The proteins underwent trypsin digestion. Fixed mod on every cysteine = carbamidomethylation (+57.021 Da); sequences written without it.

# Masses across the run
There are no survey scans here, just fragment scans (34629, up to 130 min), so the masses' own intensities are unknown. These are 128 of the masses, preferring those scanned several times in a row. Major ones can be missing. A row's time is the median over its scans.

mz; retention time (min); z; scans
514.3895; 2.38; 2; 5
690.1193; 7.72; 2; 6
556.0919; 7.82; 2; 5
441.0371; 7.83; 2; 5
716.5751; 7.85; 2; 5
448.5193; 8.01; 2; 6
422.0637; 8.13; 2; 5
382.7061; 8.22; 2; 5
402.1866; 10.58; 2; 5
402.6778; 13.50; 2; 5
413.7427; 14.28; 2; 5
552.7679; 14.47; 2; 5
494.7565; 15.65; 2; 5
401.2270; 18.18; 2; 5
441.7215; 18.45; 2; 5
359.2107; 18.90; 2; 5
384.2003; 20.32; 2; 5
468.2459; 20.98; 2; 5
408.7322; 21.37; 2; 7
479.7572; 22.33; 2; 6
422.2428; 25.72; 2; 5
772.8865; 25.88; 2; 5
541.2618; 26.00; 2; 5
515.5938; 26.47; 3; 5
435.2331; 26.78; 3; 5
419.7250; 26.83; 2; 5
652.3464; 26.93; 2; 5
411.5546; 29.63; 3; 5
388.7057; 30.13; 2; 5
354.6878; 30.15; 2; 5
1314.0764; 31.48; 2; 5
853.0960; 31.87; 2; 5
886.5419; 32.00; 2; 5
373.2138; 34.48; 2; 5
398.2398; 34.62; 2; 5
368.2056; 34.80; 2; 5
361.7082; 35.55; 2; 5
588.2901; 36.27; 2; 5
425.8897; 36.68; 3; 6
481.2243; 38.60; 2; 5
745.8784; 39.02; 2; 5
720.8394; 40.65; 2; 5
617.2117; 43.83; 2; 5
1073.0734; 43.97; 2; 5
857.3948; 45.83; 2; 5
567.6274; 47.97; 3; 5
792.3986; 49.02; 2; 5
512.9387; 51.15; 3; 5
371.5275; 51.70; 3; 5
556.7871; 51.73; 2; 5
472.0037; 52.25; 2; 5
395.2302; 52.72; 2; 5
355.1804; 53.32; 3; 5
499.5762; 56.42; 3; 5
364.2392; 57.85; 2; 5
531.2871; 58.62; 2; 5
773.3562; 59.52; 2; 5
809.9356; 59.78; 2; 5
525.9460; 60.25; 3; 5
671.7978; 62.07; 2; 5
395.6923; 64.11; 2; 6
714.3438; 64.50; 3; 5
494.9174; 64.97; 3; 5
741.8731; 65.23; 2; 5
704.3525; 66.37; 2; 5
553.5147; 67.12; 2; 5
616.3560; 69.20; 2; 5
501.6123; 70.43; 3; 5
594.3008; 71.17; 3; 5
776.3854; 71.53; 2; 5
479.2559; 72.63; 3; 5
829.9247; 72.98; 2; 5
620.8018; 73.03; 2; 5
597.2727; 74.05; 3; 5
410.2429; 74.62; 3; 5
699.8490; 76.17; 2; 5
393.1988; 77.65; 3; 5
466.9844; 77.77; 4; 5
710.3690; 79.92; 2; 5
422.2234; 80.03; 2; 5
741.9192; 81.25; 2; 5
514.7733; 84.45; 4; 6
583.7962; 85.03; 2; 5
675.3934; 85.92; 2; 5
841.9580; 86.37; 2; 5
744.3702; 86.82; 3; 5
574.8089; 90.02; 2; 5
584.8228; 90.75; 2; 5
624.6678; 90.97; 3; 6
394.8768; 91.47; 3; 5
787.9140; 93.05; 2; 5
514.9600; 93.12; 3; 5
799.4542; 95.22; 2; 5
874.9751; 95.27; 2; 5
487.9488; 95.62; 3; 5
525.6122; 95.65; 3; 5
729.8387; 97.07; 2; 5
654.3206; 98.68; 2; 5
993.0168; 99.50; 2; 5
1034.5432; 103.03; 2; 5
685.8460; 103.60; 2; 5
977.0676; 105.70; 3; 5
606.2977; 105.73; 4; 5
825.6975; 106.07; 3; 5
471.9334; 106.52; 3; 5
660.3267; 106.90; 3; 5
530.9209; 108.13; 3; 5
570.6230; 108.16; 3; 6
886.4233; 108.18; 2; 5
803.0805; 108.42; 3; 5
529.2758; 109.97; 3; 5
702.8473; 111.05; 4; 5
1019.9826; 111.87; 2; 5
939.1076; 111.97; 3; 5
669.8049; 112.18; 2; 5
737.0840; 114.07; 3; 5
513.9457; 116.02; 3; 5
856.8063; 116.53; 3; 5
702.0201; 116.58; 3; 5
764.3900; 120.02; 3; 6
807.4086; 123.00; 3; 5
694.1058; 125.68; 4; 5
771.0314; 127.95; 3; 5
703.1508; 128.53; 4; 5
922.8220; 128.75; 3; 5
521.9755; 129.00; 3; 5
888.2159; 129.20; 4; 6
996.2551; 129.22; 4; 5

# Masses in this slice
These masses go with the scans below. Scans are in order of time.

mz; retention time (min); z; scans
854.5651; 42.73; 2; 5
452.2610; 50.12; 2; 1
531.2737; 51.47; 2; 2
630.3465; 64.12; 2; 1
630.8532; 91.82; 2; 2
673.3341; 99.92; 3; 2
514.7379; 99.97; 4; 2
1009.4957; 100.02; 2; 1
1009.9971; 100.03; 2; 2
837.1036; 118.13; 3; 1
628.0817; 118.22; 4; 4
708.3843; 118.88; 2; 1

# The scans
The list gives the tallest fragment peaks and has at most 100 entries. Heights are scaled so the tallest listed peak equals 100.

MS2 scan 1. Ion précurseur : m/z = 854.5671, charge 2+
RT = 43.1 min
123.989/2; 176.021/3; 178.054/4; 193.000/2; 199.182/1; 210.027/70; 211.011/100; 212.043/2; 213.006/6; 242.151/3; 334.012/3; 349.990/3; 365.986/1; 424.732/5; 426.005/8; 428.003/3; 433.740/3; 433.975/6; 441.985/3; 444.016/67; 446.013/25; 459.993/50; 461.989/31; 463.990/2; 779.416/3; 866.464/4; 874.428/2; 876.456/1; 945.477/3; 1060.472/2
Labelled peaks: -
Best candidate: none found

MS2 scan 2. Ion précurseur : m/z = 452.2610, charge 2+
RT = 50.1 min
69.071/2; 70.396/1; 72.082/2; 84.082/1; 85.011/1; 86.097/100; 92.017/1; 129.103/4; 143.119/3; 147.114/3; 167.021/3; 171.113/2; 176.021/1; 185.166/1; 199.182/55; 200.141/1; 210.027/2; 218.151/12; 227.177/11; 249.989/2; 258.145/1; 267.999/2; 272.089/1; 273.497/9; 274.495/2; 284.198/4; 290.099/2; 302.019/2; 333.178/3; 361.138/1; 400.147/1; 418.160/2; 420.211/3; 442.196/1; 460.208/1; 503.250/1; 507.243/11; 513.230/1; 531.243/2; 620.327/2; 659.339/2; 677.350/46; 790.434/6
Labelled peaks:
- 147.114: y1 +K
- 218.151: y2 +A
- 333.178: y3 +D
- 420.211: y4 +S
- 507.243: y5 +S
- 620.327: y6 +I
- 677.350: y7 +G
- 790.434: y8 +I
- 227.177: b2 +II
- 284.198: b3 +G
- 129.103: y1-H2O
- 200.141: y2-H2O
- 659.339: y7-H2O
- 199.182: a2
- 143.119: int. IG-CO
- 171.113: int. IG
- 258.145: int. GIS
- 272.089: int. SSD-H2O
- 290.099: int. SSD
- 361.138: int. SSDA
- 84.082: imm K-NH3
- 86.097: imm L/I
Best candidate: IIGISSDAK - confident, 99%

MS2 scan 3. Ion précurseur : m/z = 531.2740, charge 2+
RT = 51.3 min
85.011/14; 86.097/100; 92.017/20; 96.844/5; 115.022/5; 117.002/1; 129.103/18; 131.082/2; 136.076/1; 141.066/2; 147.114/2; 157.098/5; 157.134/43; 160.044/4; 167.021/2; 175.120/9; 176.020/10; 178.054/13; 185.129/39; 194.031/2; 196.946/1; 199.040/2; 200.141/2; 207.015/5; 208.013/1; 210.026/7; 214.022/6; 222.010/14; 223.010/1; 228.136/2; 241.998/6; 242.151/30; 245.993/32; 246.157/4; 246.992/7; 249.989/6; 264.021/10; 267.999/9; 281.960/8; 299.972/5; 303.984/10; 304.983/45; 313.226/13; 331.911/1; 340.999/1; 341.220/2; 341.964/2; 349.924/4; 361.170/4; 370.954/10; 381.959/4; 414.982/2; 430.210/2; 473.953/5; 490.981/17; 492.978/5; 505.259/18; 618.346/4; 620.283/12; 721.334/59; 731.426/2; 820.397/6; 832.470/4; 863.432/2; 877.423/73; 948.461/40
Labelled peaks:
- 175.120: y1 +R
- 246.157: y2 +A
- 505.259: y4 +CV
- 620.283: y5 +D
- 721.334: y6 +T
- 361.170: y6^2
- 820.397: y7 +V
- 877.423: y8 +G
- 948.461: y9 +A
- 185.129: b2 +IA
- 242.151: b3 +G
- 341.220: b4 +V
- 430.210: y8-H2O^2
- 157.134: a2
- 313.226: a4
- 129.103: int. GV-CO
- 157.098: int. GV
- 228.136: int. AGV
- 86.097: imm L/I
Best candidate: IAGVTDCVAR - confident, 99%

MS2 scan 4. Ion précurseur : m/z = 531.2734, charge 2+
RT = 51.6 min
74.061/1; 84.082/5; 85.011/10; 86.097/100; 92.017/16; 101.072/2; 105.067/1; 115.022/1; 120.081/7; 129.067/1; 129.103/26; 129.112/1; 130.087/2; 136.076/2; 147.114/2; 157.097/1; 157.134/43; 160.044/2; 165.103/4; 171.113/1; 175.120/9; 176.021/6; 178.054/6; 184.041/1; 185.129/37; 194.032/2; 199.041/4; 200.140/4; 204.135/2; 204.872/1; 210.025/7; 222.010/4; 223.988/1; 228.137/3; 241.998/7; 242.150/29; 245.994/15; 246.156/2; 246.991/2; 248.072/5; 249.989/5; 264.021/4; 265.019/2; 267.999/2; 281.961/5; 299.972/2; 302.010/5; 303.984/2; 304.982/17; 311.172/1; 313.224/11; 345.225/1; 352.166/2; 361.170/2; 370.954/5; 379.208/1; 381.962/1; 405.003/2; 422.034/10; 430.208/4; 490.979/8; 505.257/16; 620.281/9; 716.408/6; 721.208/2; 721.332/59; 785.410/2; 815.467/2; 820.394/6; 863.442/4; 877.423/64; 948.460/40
Same precursor as scan 3 and at about the same time. Recurring here: scan 3's y2, y4, y5, y6, y6^2, y7, y8 and y9.
Labelled peaks:
- 175.120: y1 +R
- 246.156: y2 +A
- 345.225: y3 +V
- 505.257: y4 +C
- 620.281: y5 +D
- 721.332: y6 +T
- 361.170: y6^2
- 820.394: y7 +V
- 877.423: y8 +G
- 948.460: y9 +A
- 185.129: b2 +IA
- 242.150: b3 +G
- 352.166: y6-H2O^2
- 430.208: y8-H2O^2
- 157.134: a2
- 101.072: int. AG-CO
- 129.067: int. AG
- 129.103: int. GV-CO
- 157.097: int. GV
- 171.113: int. VA
- 228.137: int. AGV
- 74.061: imm T
- 86.097: imm L/I
Best candidate: IAGVTDCVAR - confident, 99%

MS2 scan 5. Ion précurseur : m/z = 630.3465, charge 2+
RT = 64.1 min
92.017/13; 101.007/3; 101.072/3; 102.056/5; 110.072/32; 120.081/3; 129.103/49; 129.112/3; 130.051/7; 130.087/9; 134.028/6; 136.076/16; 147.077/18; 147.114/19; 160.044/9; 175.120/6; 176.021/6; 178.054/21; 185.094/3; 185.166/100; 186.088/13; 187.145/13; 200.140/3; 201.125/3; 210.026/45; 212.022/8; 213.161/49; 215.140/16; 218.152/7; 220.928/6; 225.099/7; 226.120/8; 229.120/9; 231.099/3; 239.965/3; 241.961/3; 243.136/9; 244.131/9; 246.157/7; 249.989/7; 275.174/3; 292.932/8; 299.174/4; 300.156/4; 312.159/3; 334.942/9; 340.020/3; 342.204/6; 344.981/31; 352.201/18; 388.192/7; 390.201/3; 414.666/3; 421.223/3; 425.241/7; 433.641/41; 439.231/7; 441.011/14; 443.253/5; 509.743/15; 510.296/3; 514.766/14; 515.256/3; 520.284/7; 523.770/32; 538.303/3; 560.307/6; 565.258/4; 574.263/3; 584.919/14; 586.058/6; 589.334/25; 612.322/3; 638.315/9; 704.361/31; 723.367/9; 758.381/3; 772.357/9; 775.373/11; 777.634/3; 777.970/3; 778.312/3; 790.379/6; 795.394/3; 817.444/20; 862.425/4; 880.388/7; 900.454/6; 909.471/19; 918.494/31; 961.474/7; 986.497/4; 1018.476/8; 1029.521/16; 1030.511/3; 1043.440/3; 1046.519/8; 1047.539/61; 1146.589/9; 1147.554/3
Labelled peaks:
- 147.114: y1 +K
- 589.334: y6
- 704.361: y7 +D
- 817.444: y8 +L
- 918.494: y9 +T
- 1047.539: y10 +E
- 213.161: b2 +IV
- 342.204: b3 +E
- 443.253: b4 +T
- 129.103: y1-H2O
- 130.087: y1-NH3
- 1029.521: y10-H2O
- 1030.511: y10-NH3
- 425.241: b4-H2O
- 185.166: a2
- 102.056: imm E
Best candidate: IVETLDGGNTLK - confident, 99%
Likely also present: TLHSVYGLDKQ, 2+, precursor 630.83. Ions: y1 147.077, b2 215.140, y2 275.174, b3 352.201, y3 390.201, b4 439.231, b5 538.303, y5 560.307, y6 723.367, y8 909.471, b9 986.497

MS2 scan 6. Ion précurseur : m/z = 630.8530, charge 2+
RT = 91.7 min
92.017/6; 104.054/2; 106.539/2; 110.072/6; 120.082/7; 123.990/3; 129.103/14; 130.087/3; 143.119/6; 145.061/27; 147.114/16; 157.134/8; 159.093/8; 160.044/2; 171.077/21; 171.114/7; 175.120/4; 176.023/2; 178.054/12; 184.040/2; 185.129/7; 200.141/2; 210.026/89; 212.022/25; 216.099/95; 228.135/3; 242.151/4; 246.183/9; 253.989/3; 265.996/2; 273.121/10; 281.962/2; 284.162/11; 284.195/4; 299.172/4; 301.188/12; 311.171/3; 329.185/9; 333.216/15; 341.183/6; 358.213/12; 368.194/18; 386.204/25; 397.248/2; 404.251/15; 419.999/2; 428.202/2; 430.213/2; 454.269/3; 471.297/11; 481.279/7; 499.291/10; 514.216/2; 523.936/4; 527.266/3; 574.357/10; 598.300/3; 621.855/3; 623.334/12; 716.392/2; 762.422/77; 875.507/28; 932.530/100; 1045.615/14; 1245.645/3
Labelled peaks:
- 147.114: y1 +K
- 246.183: y2 +V
- 333.216: y3 +S
- 404.251: y4 +A
- 574.357: y6 +GI
- 762.422: y8 +MG
- 875.507: y9 +L
- 932.530: y10 +G
- 1045.615: y11 +L
- 145.061: b2 +SG
- 216.099: b3 +A
- 329.185: b4 +L
- 386.204: b5 +G
- 499.291: b6 +L
- 129.103: y1-H2O
- 130.087: y1-NH3
- 311.171: b4-H2O
- 368.194: b5-H2O
- 481.279: b6-H2O
- 301.188: a4
- 358.213: a5
- 471.297: a6
- 621.855: precursor-H2O^2
- 143.119: int. LG-CO
- 157.134: int. AL-CO
- 171.114: int. LG
- 185.129: int. AL
- 228.135: int. GGI
- 242.151: int. GAL
- 299.172: int. GALG
- 104.054: imm M
Best candidate: SGALGLMGGIASVK - confident, 99%

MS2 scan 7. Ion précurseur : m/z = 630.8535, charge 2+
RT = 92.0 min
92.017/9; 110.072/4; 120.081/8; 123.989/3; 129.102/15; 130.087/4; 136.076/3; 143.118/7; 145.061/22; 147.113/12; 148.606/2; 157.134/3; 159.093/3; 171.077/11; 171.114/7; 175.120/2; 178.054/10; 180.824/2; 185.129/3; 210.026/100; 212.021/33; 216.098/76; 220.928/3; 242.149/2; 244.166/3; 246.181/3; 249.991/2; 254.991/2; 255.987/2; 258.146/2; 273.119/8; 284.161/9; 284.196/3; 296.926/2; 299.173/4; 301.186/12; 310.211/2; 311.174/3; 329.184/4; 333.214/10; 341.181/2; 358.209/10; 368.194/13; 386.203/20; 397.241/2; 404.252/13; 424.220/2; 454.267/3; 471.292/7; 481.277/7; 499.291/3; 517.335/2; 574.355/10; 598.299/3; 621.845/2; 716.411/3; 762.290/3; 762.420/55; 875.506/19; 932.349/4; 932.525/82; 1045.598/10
The same precursor as scan 6 and at about the same time. The peaks in common include that scan's y2, y3, y4, y6, y8, y9, y10 and y11.
Labelled peaks:
- 147.113: y1 +K
- 246.181: y2 +V
- 333.214: y3 +S
- 404.252: y4 +A
- 517.335: y5 +I
- 574.355: y6 +G
- 762.420: y8 +MG
- 875.506: y9 +L
- 932.525: y10 +G
- 1045.598: y11 +L
- 145.061: b2 +SG
- 216.098: b3 +A
- 329.184: b4 +L
- 386.203: b5 +G
- 499.291: b6 +L
- 129.102: y1-H2O
- 130.087: y1-NH3
- 311.174: b4-H2O
- 368.194: b5-H2O
- 481.277: b6-H2O
- 301.186: a4
- 358.209: a5
- 471.292: a6
- 621.845: precursor-H2O^2
- 143.118: int. LG-CO
- 157.134: int. AL-CO
- 171.114: int. LG
- 185.129: int. AL
- 242.149: int. GAL
- 258.146: int. ASV
- 284.196: int. LGL
- 299.173: int. GALG
Best candidate: SGALGLMGGIASVK - confident, 99%

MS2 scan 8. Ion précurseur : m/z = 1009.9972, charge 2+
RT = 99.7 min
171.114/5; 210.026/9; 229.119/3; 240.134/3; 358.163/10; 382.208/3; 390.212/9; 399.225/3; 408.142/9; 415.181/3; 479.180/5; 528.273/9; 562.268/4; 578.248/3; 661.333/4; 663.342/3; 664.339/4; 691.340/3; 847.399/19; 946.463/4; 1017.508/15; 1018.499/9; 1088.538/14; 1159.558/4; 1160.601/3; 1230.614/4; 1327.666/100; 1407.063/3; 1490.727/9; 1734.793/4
Labelled peaks:
- 390.212: y3 +SQR
- 562.268: y5 +GD
- 661.333: y6 +V
- 847.399: y8 +GE
- 946.463: y9 +V
- 1017.508: y10 +A
- 1088.538: y11 +A
- 1159.558: y12 +A
- 1230.614: y13 +A
- 1327.666: y14 +P
- 664.339: y14^2
- 1490.727: y15 +Y
- 1734.793: y17 +DE
- 171.114: b2 +AV
- 399.225: b4 +LD
- 528.273: b5 +E
- 691.340: b6 +Y
- 663.342: a6
- 229.119: int. LD
- 240.134: int. PAA
- 358.163: int. LDE
- 382.208: int. PAAAA
- 408.142: int. DEY
Best candidate: AVLDEYPAAAAVGEVGDSQR isolated at M+1 - confident, 99%

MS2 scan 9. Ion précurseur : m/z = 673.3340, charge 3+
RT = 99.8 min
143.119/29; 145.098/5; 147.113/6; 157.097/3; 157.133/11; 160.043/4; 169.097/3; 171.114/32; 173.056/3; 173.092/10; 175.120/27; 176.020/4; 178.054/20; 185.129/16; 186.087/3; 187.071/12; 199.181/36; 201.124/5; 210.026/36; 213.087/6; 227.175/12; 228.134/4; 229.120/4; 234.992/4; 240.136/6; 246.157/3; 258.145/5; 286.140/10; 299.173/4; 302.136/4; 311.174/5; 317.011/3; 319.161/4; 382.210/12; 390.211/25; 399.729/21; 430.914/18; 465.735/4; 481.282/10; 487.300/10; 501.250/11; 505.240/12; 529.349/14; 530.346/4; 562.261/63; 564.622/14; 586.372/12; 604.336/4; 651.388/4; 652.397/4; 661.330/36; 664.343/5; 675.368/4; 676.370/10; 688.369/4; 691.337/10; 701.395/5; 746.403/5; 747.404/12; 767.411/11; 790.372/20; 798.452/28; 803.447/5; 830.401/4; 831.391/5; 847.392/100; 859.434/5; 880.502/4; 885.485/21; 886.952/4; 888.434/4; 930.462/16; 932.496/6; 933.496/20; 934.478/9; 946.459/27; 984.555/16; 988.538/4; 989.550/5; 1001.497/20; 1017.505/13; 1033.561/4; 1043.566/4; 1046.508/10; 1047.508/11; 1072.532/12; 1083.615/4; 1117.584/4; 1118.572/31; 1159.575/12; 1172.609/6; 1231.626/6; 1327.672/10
Labelled peaks:
- 175.120: y1 +R
- 390.211: y3 +SQ
- 505.240: y4 +D
- 562.261: y5 +G
- 661.330: y6 +V
- 790.372: y7 +E
- 847.392: y8 +G
- 946.459: y9 +V
- 1017.505: y10 +A
- 1159.575: y12 +AA
- 1327.672: y14 +PA
- 664.343: y14^2
- 171.114: b2 +AV
- 691.337: b6
- 859.434: b8 +PA
- 930.462: b9 +A
- 1001.497: b10 +A
- 1072.532: b11 +A
- 143.119: a2
- 157.097: int. VG
- 169.097: int. PA
- 173.056: int. GD
- 187.071: int. GE
- 201.124: int. LD-CO
- 228.134: int. AVG
- 229.120: int. LD
- 240.136: int. PAA
- 286.140: int. VGE
- 299.173: int. AAVG
- 311.174: int. PAAA
- 382.210: int. PAAAA
- 481.282: int. PAAAAV
Best candidate: AVLDEYPAAAAVGEVGDSQR - confident, 99%
Likely also present: YKQLGNVMVVSPDVGGVVR, 3+, precursor 673.04. Ions: y5 487.300, y6 586.372, y7 701.395, y8 798.452, b7 803.447, y9 885.485, y10 984.555, b9 1033.561, y11 1083.615

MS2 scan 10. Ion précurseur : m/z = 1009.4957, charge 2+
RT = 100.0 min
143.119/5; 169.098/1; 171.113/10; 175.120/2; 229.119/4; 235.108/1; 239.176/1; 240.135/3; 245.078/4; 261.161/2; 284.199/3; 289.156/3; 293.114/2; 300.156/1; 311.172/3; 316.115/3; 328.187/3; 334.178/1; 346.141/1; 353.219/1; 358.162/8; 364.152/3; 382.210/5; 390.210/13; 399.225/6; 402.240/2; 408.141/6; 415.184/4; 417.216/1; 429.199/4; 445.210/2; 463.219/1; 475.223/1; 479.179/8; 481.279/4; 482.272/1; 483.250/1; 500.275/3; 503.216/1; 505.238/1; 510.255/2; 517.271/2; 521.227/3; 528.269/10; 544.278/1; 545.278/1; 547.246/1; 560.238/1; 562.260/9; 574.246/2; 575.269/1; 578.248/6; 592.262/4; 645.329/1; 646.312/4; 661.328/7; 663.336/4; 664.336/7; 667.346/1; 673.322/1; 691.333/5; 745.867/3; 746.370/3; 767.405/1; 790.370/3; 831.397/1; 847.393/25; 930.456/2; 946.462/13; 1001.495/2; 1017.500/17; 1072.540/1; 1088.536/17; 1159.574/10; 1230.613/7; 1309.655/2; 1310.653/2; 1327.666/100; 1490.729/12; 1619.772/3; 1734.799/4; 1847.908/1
The same neutral mass as scan 9, in a different charge state and at about the same time. Recurring here: that scan's y6, y7, y8, y9, y10, y12, y14 and y14^2.
Labelled peaks:
- 175.120: y1 +R
- 390.210: y3 +SQ
- 505.238: y4 +D
- 562.260: y5 +G
- 661.328: y6 +V
- 790.370: y7 +E
- 847.393: y8 +G
- 946.462: y9 +V
- 1017.500: y10 +A
- 1088.536: y11 +A
- 1159.574: y12 +A
- 1230.613: y13 +A
- 1327.666: y14 +P
- 664.336: y14^2
- 1490.729: y15 +Y
- 745.867: y15^2
- 1619.772: y16 +E
- 1734.799: y17 +D
- 171.113: b2 +AV
- 284.199: b3 +L
- 399.225: b4 +D
- 528.269: b5 +E
- 691.333: b6 +Y
- 930.456: b9 +PAA
- 1001.495: b10 +A
- 1072.540: b11 +A
- 1309.655: y14-H2O
- 510.255: b5-H2O
- 673.322: b6-H2O
- 143.119: a2
- 500.275: a5
- 663.336: a6
- 169.098: int. PA
- 229.119: int. LD
- 240.135: int. PAA
- 245.078: int. DE
- 293.114: int. EY
- 311.172: int. PAAA
- 328.187: int. VLD
- 358.162: int. LDE
- 382.210: int. PAAAA
- 408.141: int. DEY
- 481.279: int. PAAAAV
- 521.227: int. LDEY
- 746.370: y15^2 isotope
- 1310.653: y14-H2O isotope
Best candidate: AVLDEYPAAAAVGEVGDSQR - confident, 99%

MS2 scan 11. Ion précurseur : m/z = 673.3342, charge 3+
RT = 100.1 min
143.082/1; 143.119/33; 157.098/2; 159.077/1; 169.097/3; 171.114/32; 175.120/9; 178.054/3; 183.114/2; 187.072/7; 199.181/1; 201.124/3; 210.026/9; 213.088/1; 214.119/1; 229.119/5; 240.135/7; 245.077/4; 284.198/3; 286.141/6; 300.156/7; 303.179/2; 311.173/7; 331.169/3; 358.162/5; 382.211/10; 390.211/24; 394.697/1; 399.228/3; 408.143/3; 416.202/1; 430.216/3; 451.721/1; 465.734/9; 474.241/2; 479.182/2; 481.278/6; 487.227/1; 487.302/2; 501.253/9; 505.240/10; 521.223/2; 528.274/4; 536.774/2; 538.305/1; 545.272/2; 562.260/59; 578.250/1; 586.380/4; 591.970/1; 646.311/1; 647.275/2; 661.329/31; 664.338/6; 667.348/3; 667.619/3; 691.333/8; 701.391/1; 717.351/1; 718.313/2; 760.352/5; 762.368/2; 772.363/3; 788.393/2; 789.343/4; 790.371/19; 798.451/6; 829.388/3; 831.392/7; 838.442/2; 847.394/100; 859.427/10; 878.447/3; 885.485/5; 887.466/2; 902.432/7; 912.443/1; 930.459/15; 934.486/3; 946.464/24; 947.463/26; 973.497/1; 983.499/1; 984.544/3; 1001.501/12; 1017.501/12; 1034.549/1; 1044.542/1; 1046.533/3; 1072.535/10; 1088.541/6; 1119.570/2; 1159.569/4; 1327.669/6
Same precursor as scan 9 and at about the same time. Recurring here: scan 9's y6, y7, y8, y9, y10, y12, y14 and y14^2.
Labelled peaks:
- 175.120: y1 +R
- 303.179: y2 +Q
- 390.211: y3 +S
- 505.240: y4 +D
- 562.260: y5 +G
- 661.329: y6 +V
- 331.169: y6^2
- 790.371: y7 +E
- 847.394: y8 +G
- 946.464: y9 +V
- 1017.501: y10 +A
- 1088.541: y11 +A
- 1159.569: y12 +A
- 1327.669: y14 +PA
- 664.338: y14^2
- 171.114: b2 +AV
- 284.198: b3 +L
- 399.228: b4 +D
- 528.274: b5 +E
- 691.333: b6 +Y
- 788.393: b7 +P
- 859.427: b8 +A
- 930.459: b9 +A
- 1001.501: b10 +A
- 1072.535: b11 +A
- 487.227: y4-H2O
- 772.363: y7-H2O
- 829.388: y8-H2O
- 912.443: b9-H2O
- 983.499: b10-H2O
- 143.119: a2
- 973.497: a10
- 1044.542: a11
- 143.082: int. AA
- 157.098: int. VG
- 159.077: int. GE-CO
- 169.097: int. PA
- 187.072: int. GE
- 201.124: int. LD-CO
- 214.119: int. AAA
- 229.119: int. LD
- 240.135: int. PAA
- 245.077: int. DE
- 286.141: int. VGE
- 311.173: int. PAAA
- 358.162: int. LDE
- 382.211: int. PAAAA
- 408.143: int. DEY
- 481.278: int. PAAAAV
- 521.223: int. LDEY
- 947.463: y9 isotope
Best candidate: AVLDEYPAAAAVGEVGDSQR - confident, 99%
Likely also present: YKQLGNVMVVSPDVGGVVR, 3+, precursor 673.04. Ions: y5 487.302, y8 798.451, y9 885.485, b8 934.486

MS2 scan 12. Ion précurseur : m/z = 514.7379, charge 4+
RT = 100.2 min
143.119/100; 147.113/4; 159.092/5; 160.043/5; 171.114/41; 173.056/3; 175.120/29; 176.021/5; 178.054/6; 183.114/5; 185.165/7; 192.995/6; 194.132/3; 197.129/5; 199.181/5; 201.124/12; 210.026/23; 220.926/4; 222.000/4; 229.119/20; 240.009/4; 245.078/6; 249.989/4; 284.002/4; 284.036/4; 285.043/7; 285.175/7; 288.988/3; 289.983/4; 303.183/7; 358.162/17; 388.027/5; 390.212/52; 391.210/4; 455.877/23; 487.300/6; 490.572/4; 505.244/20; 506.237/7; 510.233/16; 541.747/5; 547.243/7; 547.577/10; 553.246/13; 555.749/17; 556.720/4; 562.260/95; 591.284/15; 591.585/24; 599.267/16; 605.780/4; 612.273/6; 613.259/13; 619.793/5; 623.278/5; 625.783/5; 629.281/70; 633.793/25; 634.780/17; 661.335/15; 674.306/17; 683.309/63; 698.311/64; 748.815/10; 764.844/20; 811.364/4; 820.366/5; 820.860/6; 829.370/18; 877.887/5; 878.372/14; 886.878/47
Against scan 11, this peptide measures about 37.94 Da heavier. Recurring here: scan 11's b2, y1, y2, y3, y4, y5 and y6. Moved by the same mass, divided by the ion's charge: scan 11's y14^2 to 683.309.
Labelled peaks:
- 175.120: y1 +R
- 303.183: y2 +Q
- 390.212: y3 +S
- 505.244: y4 +D
- 562.260: y5 +G
- 661.335: y6 +V
- 599.267: y12^2
- 634.780: y13^2 +A
- 683.309: y14^2 +P
- 764.844: y15^2 +Y
- 829.370: y16^2 +E
- 886.878: y17^2 +D
- 171.114: b2 +AV
- 625.783: y13-H2O^2
- 674.306: y14-H2O^2
- 820.366: y16-H2O^2
- 820.860: y16-NH3^2
- 877.887: y17-H2O^2
- 878.372: y17-NH3^2
- 143.119: a2
- 510.233: precursor-H2O^4
- 173.056: int. GD
- 201.124: int. LD-CO
- 229.119: int. LD
- 245.078: int. DE
- 358.162: int. LDE
Best candidate: AVLDEYPAAAAVGEVGDSQR plus a calcium ion in place of two protons (+37.947 Da), site not determined - probable, 90%

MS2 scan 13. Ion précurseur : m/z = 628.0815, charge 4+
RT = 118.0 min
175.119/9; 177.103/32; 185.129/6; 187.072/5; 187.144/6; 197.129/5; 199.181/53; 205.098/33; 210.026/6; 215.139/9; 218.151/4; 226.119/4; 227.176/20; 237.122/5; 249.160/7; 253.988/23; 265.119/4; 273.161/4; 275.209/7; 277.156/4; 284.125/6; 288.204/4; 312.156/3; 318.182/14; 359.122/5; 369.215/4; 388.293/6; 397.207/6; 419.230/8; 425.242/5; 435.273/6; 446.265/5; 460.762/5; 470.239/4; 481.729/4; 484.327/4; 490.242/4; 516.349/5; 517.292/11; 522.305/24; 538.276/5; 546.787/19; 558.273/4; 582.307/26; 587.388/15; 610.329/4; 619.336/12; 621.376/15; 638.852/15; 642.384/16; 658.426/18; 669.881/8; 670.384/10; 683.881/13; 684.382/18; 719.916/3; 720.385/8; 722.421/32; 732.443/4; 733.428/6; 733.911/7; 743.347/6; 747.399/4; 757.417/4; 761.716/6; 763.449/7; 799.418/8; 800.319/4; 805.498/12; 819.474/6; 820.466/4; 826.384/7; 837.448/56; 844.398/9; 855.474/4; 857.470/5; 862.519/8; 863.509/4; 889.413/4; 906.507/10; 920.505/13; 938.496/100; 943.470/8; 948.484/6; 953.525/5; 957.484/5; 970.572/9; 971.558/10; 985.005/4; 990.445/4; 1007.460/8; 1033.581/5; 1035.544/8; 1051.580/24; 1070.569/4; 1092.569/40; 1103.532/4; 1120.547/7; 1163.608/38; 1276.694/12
Labelled peaks:
- 275.209: y2 +KK
- 388.293: y3 +L
- 516.349: y4 +Q
- 587.388: y5 +A
- 658.426: y6 +A
- 805.498: y7 +F
- 920.505: y8 +D
- 460.762: y8^2
- 1035.544: y9 +D
- 1092.569: y10 +G
- 546.787: y10^2
- 1163.608: y11 +A
- 582.307: y11^2
- 1276.694: y12 +L
- 638.852: y12^2
- 720.385: y13^2 +Y
- 985.005: y18^2
- 761.716: y21^3 +ADK
- 799.418: y22^3 +L
- 227.176: b2 +IL
- 855.474: b8
- 1070.569: b10 +NT
- 538.276: y10-NH3^2
- 837.448: b8-H2O
- 419.230: b8-H2O^2
- 844.398: b16-NH3^2
- 199.181: a2
- 359.122: int. AGDD
Best candidate: ILADKGWANTYLAGDDFAAQLKK - confident, 99%

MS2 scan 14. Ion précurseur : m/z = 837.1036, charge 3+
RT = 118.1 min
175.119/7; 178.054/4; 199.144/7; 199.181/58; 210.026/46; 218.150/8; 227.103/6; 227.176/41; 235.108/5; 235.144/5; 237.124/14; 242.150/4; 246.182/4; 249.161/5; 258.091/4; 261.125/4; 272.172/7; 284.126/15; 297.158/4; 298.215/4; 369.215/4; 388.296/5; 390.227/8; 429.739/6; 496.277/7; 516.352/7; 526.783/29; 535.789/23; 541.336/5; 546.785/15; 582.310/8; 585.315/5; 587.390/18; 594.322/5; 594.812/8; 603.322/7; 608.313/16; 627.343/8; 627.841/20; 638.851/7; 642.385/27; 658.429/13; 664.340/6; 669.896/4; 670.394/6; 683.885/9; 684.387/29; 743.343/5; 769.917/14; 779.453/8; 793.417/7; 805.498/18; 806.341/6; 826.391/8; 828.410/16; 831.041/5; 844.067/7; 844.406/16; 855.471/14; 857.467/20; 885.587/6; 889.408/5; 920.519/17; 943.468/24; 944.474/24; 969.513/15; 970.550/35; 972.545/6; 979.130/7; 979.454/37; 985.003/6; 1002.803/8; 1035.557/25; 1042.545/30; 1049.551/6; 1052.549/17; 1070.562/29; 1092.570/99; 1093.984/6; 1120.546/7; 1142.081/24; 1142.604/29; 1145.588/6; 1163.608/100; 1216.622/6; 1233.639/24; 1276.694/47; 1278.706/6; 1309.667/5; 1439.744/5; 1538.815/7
Same neutral mass as scan 13, in a different charge state and at about the same time. Shared peaks include that scan's y9, y10, y10^2, y11, y11^2, y12, y12^2 and y18^2.
Labelled peaks:
- 388.296: y3 +LKK
- 516.352: y4 +Q
- 587.390: y5 +A
- 658.429: y6 +A
- 805.498: y7 +F
- 920.519: y8 +D
- 1035.557: y9 +D
- 1092.570: y10 +G
- 546.785: y10^2
- 1163.608: y11 +A
- 582.310: y11^2
- 1276.694: y12 +L
- 638.851: y12^2
- 1439.744: y13 +Y
- 985.003: y18^2
- 1142.081: y21^2 +ADK
- 227.176: b2 +IL
- 298.215: b3 +A
- 541.336: b5 +DK
- 855.471: b8 +GWA
- 969.513: b9 +N
- 1070.562: b10 +T
- 535.789: b10^2
- 1233.639: b11 +Y
- 1145.588: y11-H2O
- 1052.549: b10-H2O
- 526.783: b10-H2O^2
- 1216.622: b11-NH3
- 608.313: b11-H2O^2
- 844.406: b16-NH3^2
- 199.181: a2
- 242.150: int. QL
Best candidate: ILADKGWANTYLAGDDFAAQLKK - probable, 90%

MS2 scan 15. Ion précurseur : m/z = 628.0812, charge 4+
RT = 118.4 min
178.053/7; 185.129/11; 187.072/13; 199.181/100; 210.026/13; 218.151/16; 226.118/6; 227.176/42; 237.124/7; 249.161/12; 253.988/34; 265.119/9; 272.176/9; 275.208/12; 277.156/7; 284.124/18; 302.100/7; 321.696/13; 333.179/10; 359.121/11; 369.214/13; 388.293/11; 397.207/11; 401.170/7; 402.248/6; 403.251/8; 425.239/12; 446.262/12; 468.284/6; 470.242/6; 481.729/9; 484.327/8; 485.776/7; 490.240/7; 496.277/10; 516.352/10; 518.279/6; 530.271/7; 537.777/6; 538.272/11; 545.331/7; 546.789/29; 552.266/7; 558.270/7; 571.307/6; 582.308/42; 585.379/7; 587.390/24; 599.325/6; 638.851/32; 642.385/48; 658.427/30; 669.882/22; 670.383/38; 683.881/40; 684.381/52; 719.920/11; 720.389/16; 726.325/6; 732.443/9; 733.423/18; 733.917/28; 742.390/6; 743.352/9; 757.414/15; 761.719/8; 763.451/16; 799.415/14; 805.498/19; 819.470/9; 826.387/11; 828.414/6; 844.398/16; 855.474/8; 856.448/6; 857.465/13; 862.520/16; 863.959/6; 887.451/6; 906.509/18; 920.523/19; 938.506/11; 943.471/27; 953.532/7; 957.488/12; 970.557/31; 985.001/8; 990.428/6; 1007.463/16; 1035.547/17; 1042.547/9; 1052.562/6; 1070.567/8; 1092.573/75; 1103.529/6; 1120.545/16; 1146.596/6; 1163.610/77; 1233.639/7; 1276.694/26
Same precursor as scan 13 and at about the same time. Shared peaks include that scan's y11, y11^2, y12, y12^2, y13^2, y18^2, y21^3 and y22^3.
Labelled peaks:
- 275.208: y2 +KK
- 388.293: y3 +L
- 516.352: y4 +Q
- 587.390: y5 +A
- 658.427: y6 +A
- 805.498: y7 +F
- 403.251: y7^2
- 920.523: y8 +D
- 1035.547: y9 +D
- 518.279: y9^2
- 1092.573: y10 +G
- 546.789: y10^2
- 1163.610: y11 +A
- 582.308: y11^2
- 1276.694: y12 +L
- 638.851: y12^2
- 720.389: y13^2 +Y
- 985.001: y18^2
- 761.719: y21^3 +ADK
- 799.415: y22^3 +L
- 227.176: b2 +IL
- 855.474: b8
- 1070.567: b10 +NT
- 1233.639: b11 +Y
- 538.272: y10-NH3^2
- 1052.562: b10-H2O
- 844.398: b16-NH3^2
- 199.181: a2
- 185.129: int. LA
- 187.072: int. AD
- 237.124: int. TY-CO
- 249.161: int. YL-CO
- 265.119: int. TY
- 277.156: int. YL
- 359.121: int. AGDD
Best candidate: ILADKGWANTYLAGDDFAAQLKK - confident, 99%

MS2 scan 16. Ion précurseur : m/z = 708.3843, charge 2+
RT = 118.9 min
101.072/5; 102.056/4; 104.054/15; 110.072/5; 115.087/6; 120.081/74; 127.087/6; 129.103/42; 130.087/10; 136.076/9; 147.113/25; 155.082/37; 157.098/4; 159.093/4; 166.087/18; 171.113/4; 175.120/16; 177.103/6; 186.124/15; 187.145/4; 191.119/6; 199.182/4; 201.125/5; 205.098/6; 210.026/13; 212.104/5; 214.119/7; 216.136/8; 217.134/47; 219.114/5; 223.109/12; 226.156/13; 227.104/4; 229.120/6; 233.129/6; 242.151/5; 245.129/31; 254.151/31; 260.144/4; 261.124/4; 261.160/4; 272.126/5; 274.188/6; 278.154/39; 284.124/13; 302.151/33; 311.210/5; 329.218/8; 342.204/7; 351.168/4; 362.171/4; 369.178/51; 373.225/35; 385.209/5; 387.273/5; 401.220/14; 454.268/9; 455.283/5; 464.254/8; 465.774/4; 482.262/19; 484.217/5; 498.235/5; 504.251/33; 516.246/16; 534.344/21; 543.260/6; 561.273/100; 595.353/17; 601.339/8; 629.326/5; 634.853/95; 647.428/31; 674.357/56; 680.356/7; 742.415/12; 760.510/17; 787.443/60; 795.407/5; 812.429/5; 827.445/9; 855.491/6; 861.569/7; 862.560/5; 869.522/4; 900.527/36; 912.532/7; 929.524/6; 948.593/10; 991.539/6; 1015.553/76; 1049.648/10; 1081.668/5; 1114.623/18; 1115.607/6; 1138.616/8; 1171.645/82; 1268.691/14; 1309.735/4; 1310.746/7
Labelled peaks:
- 147.113: y1 +K
- 278.154: y2 +M
- 504.251: y4 +PE
- 561.273: y5 +G
- 674.357: y6 +L
- 787.443: y7 +L
- 900.527: y8 +I
- 1015.553: y9 +D
- 1114.623: y10 +V
- 1171.645: y11 +G
- 1268.691: y12 +P
- 634.853: y12^2
- 245.129: b2 +FP
- 302.151: b3 +G
- 401.220: b4 +V
- 516.246: b5 +D
- 629.326: b6 +I
- 742.415: b7 +L
- 1138.616: b11
- 129.103: y1-H2O
- 130.087: y1-NH3
- 260.144: y2-H2O
- 261.124: y2-NH3
- 543.260: y5-H2O
- 498.235: b5-H2O
- 217.134: a2
- 373.225: a4
- 601.339: a6
- 127.087: int. PG-CO
- 155.082: int. PG
- 157.098: int. GV
- 171.113: int. LG
- 201.125: int. DI-CO
- 227.104: int. PE
- 229.120: int. DI
- 254.151: int. PGV
- 272.126: int. GVD
- 284.124: int. GPE
- 342.204: int. DIL
- 369.178: int. PGVD
- 385.209: int. GVDI
- 482.262: int. PGVDI
- 102.056: imm E
- 104.054: imm M
- 120.081: imm F
Best candidate: FPGVDILLGPEMK - confident, 99%
Likely also present: SKLPNNASPYTSTIIFLVR, 3+, precursor 707.73. Ions: y1 175.120, b2 216.136, y2 274.188, b3 329.218, y3 387.273, y4 534.344, y5 647.428, y6 760.510, b8 812.429, y8 948.593

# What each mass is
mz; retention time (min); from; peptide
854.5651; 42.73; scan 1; not assigned
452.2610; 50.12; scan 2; IIGISSDAK
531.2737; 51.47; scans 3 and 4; IAGVTDCVAR
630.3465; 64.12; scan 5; IVETLDGGNTLK
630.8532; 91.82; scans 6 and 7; SGALGLMGGIASVK
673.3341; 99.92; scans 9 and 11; AVLDEYPAAAAVGEVGDSQR
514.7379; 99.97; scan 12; AVLDEYPAAAAVGEVGDSQR with a calcium ion in place of two protons (+37.947 Da) (unlocalised)
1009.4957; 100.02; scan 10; AVLDEYPAAAAVGEVGDSQR
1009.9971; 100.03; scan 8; AVLDEYPAAAAVGEVGDSQR isolated at M+1
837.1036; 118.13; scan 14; ILADKGWANTYLAGDDFAAQLKK
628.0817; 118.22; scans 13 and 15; ILADKGWANTYLAGDDFAAQLKK
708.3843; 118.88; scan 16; FPGVDILLGPEMK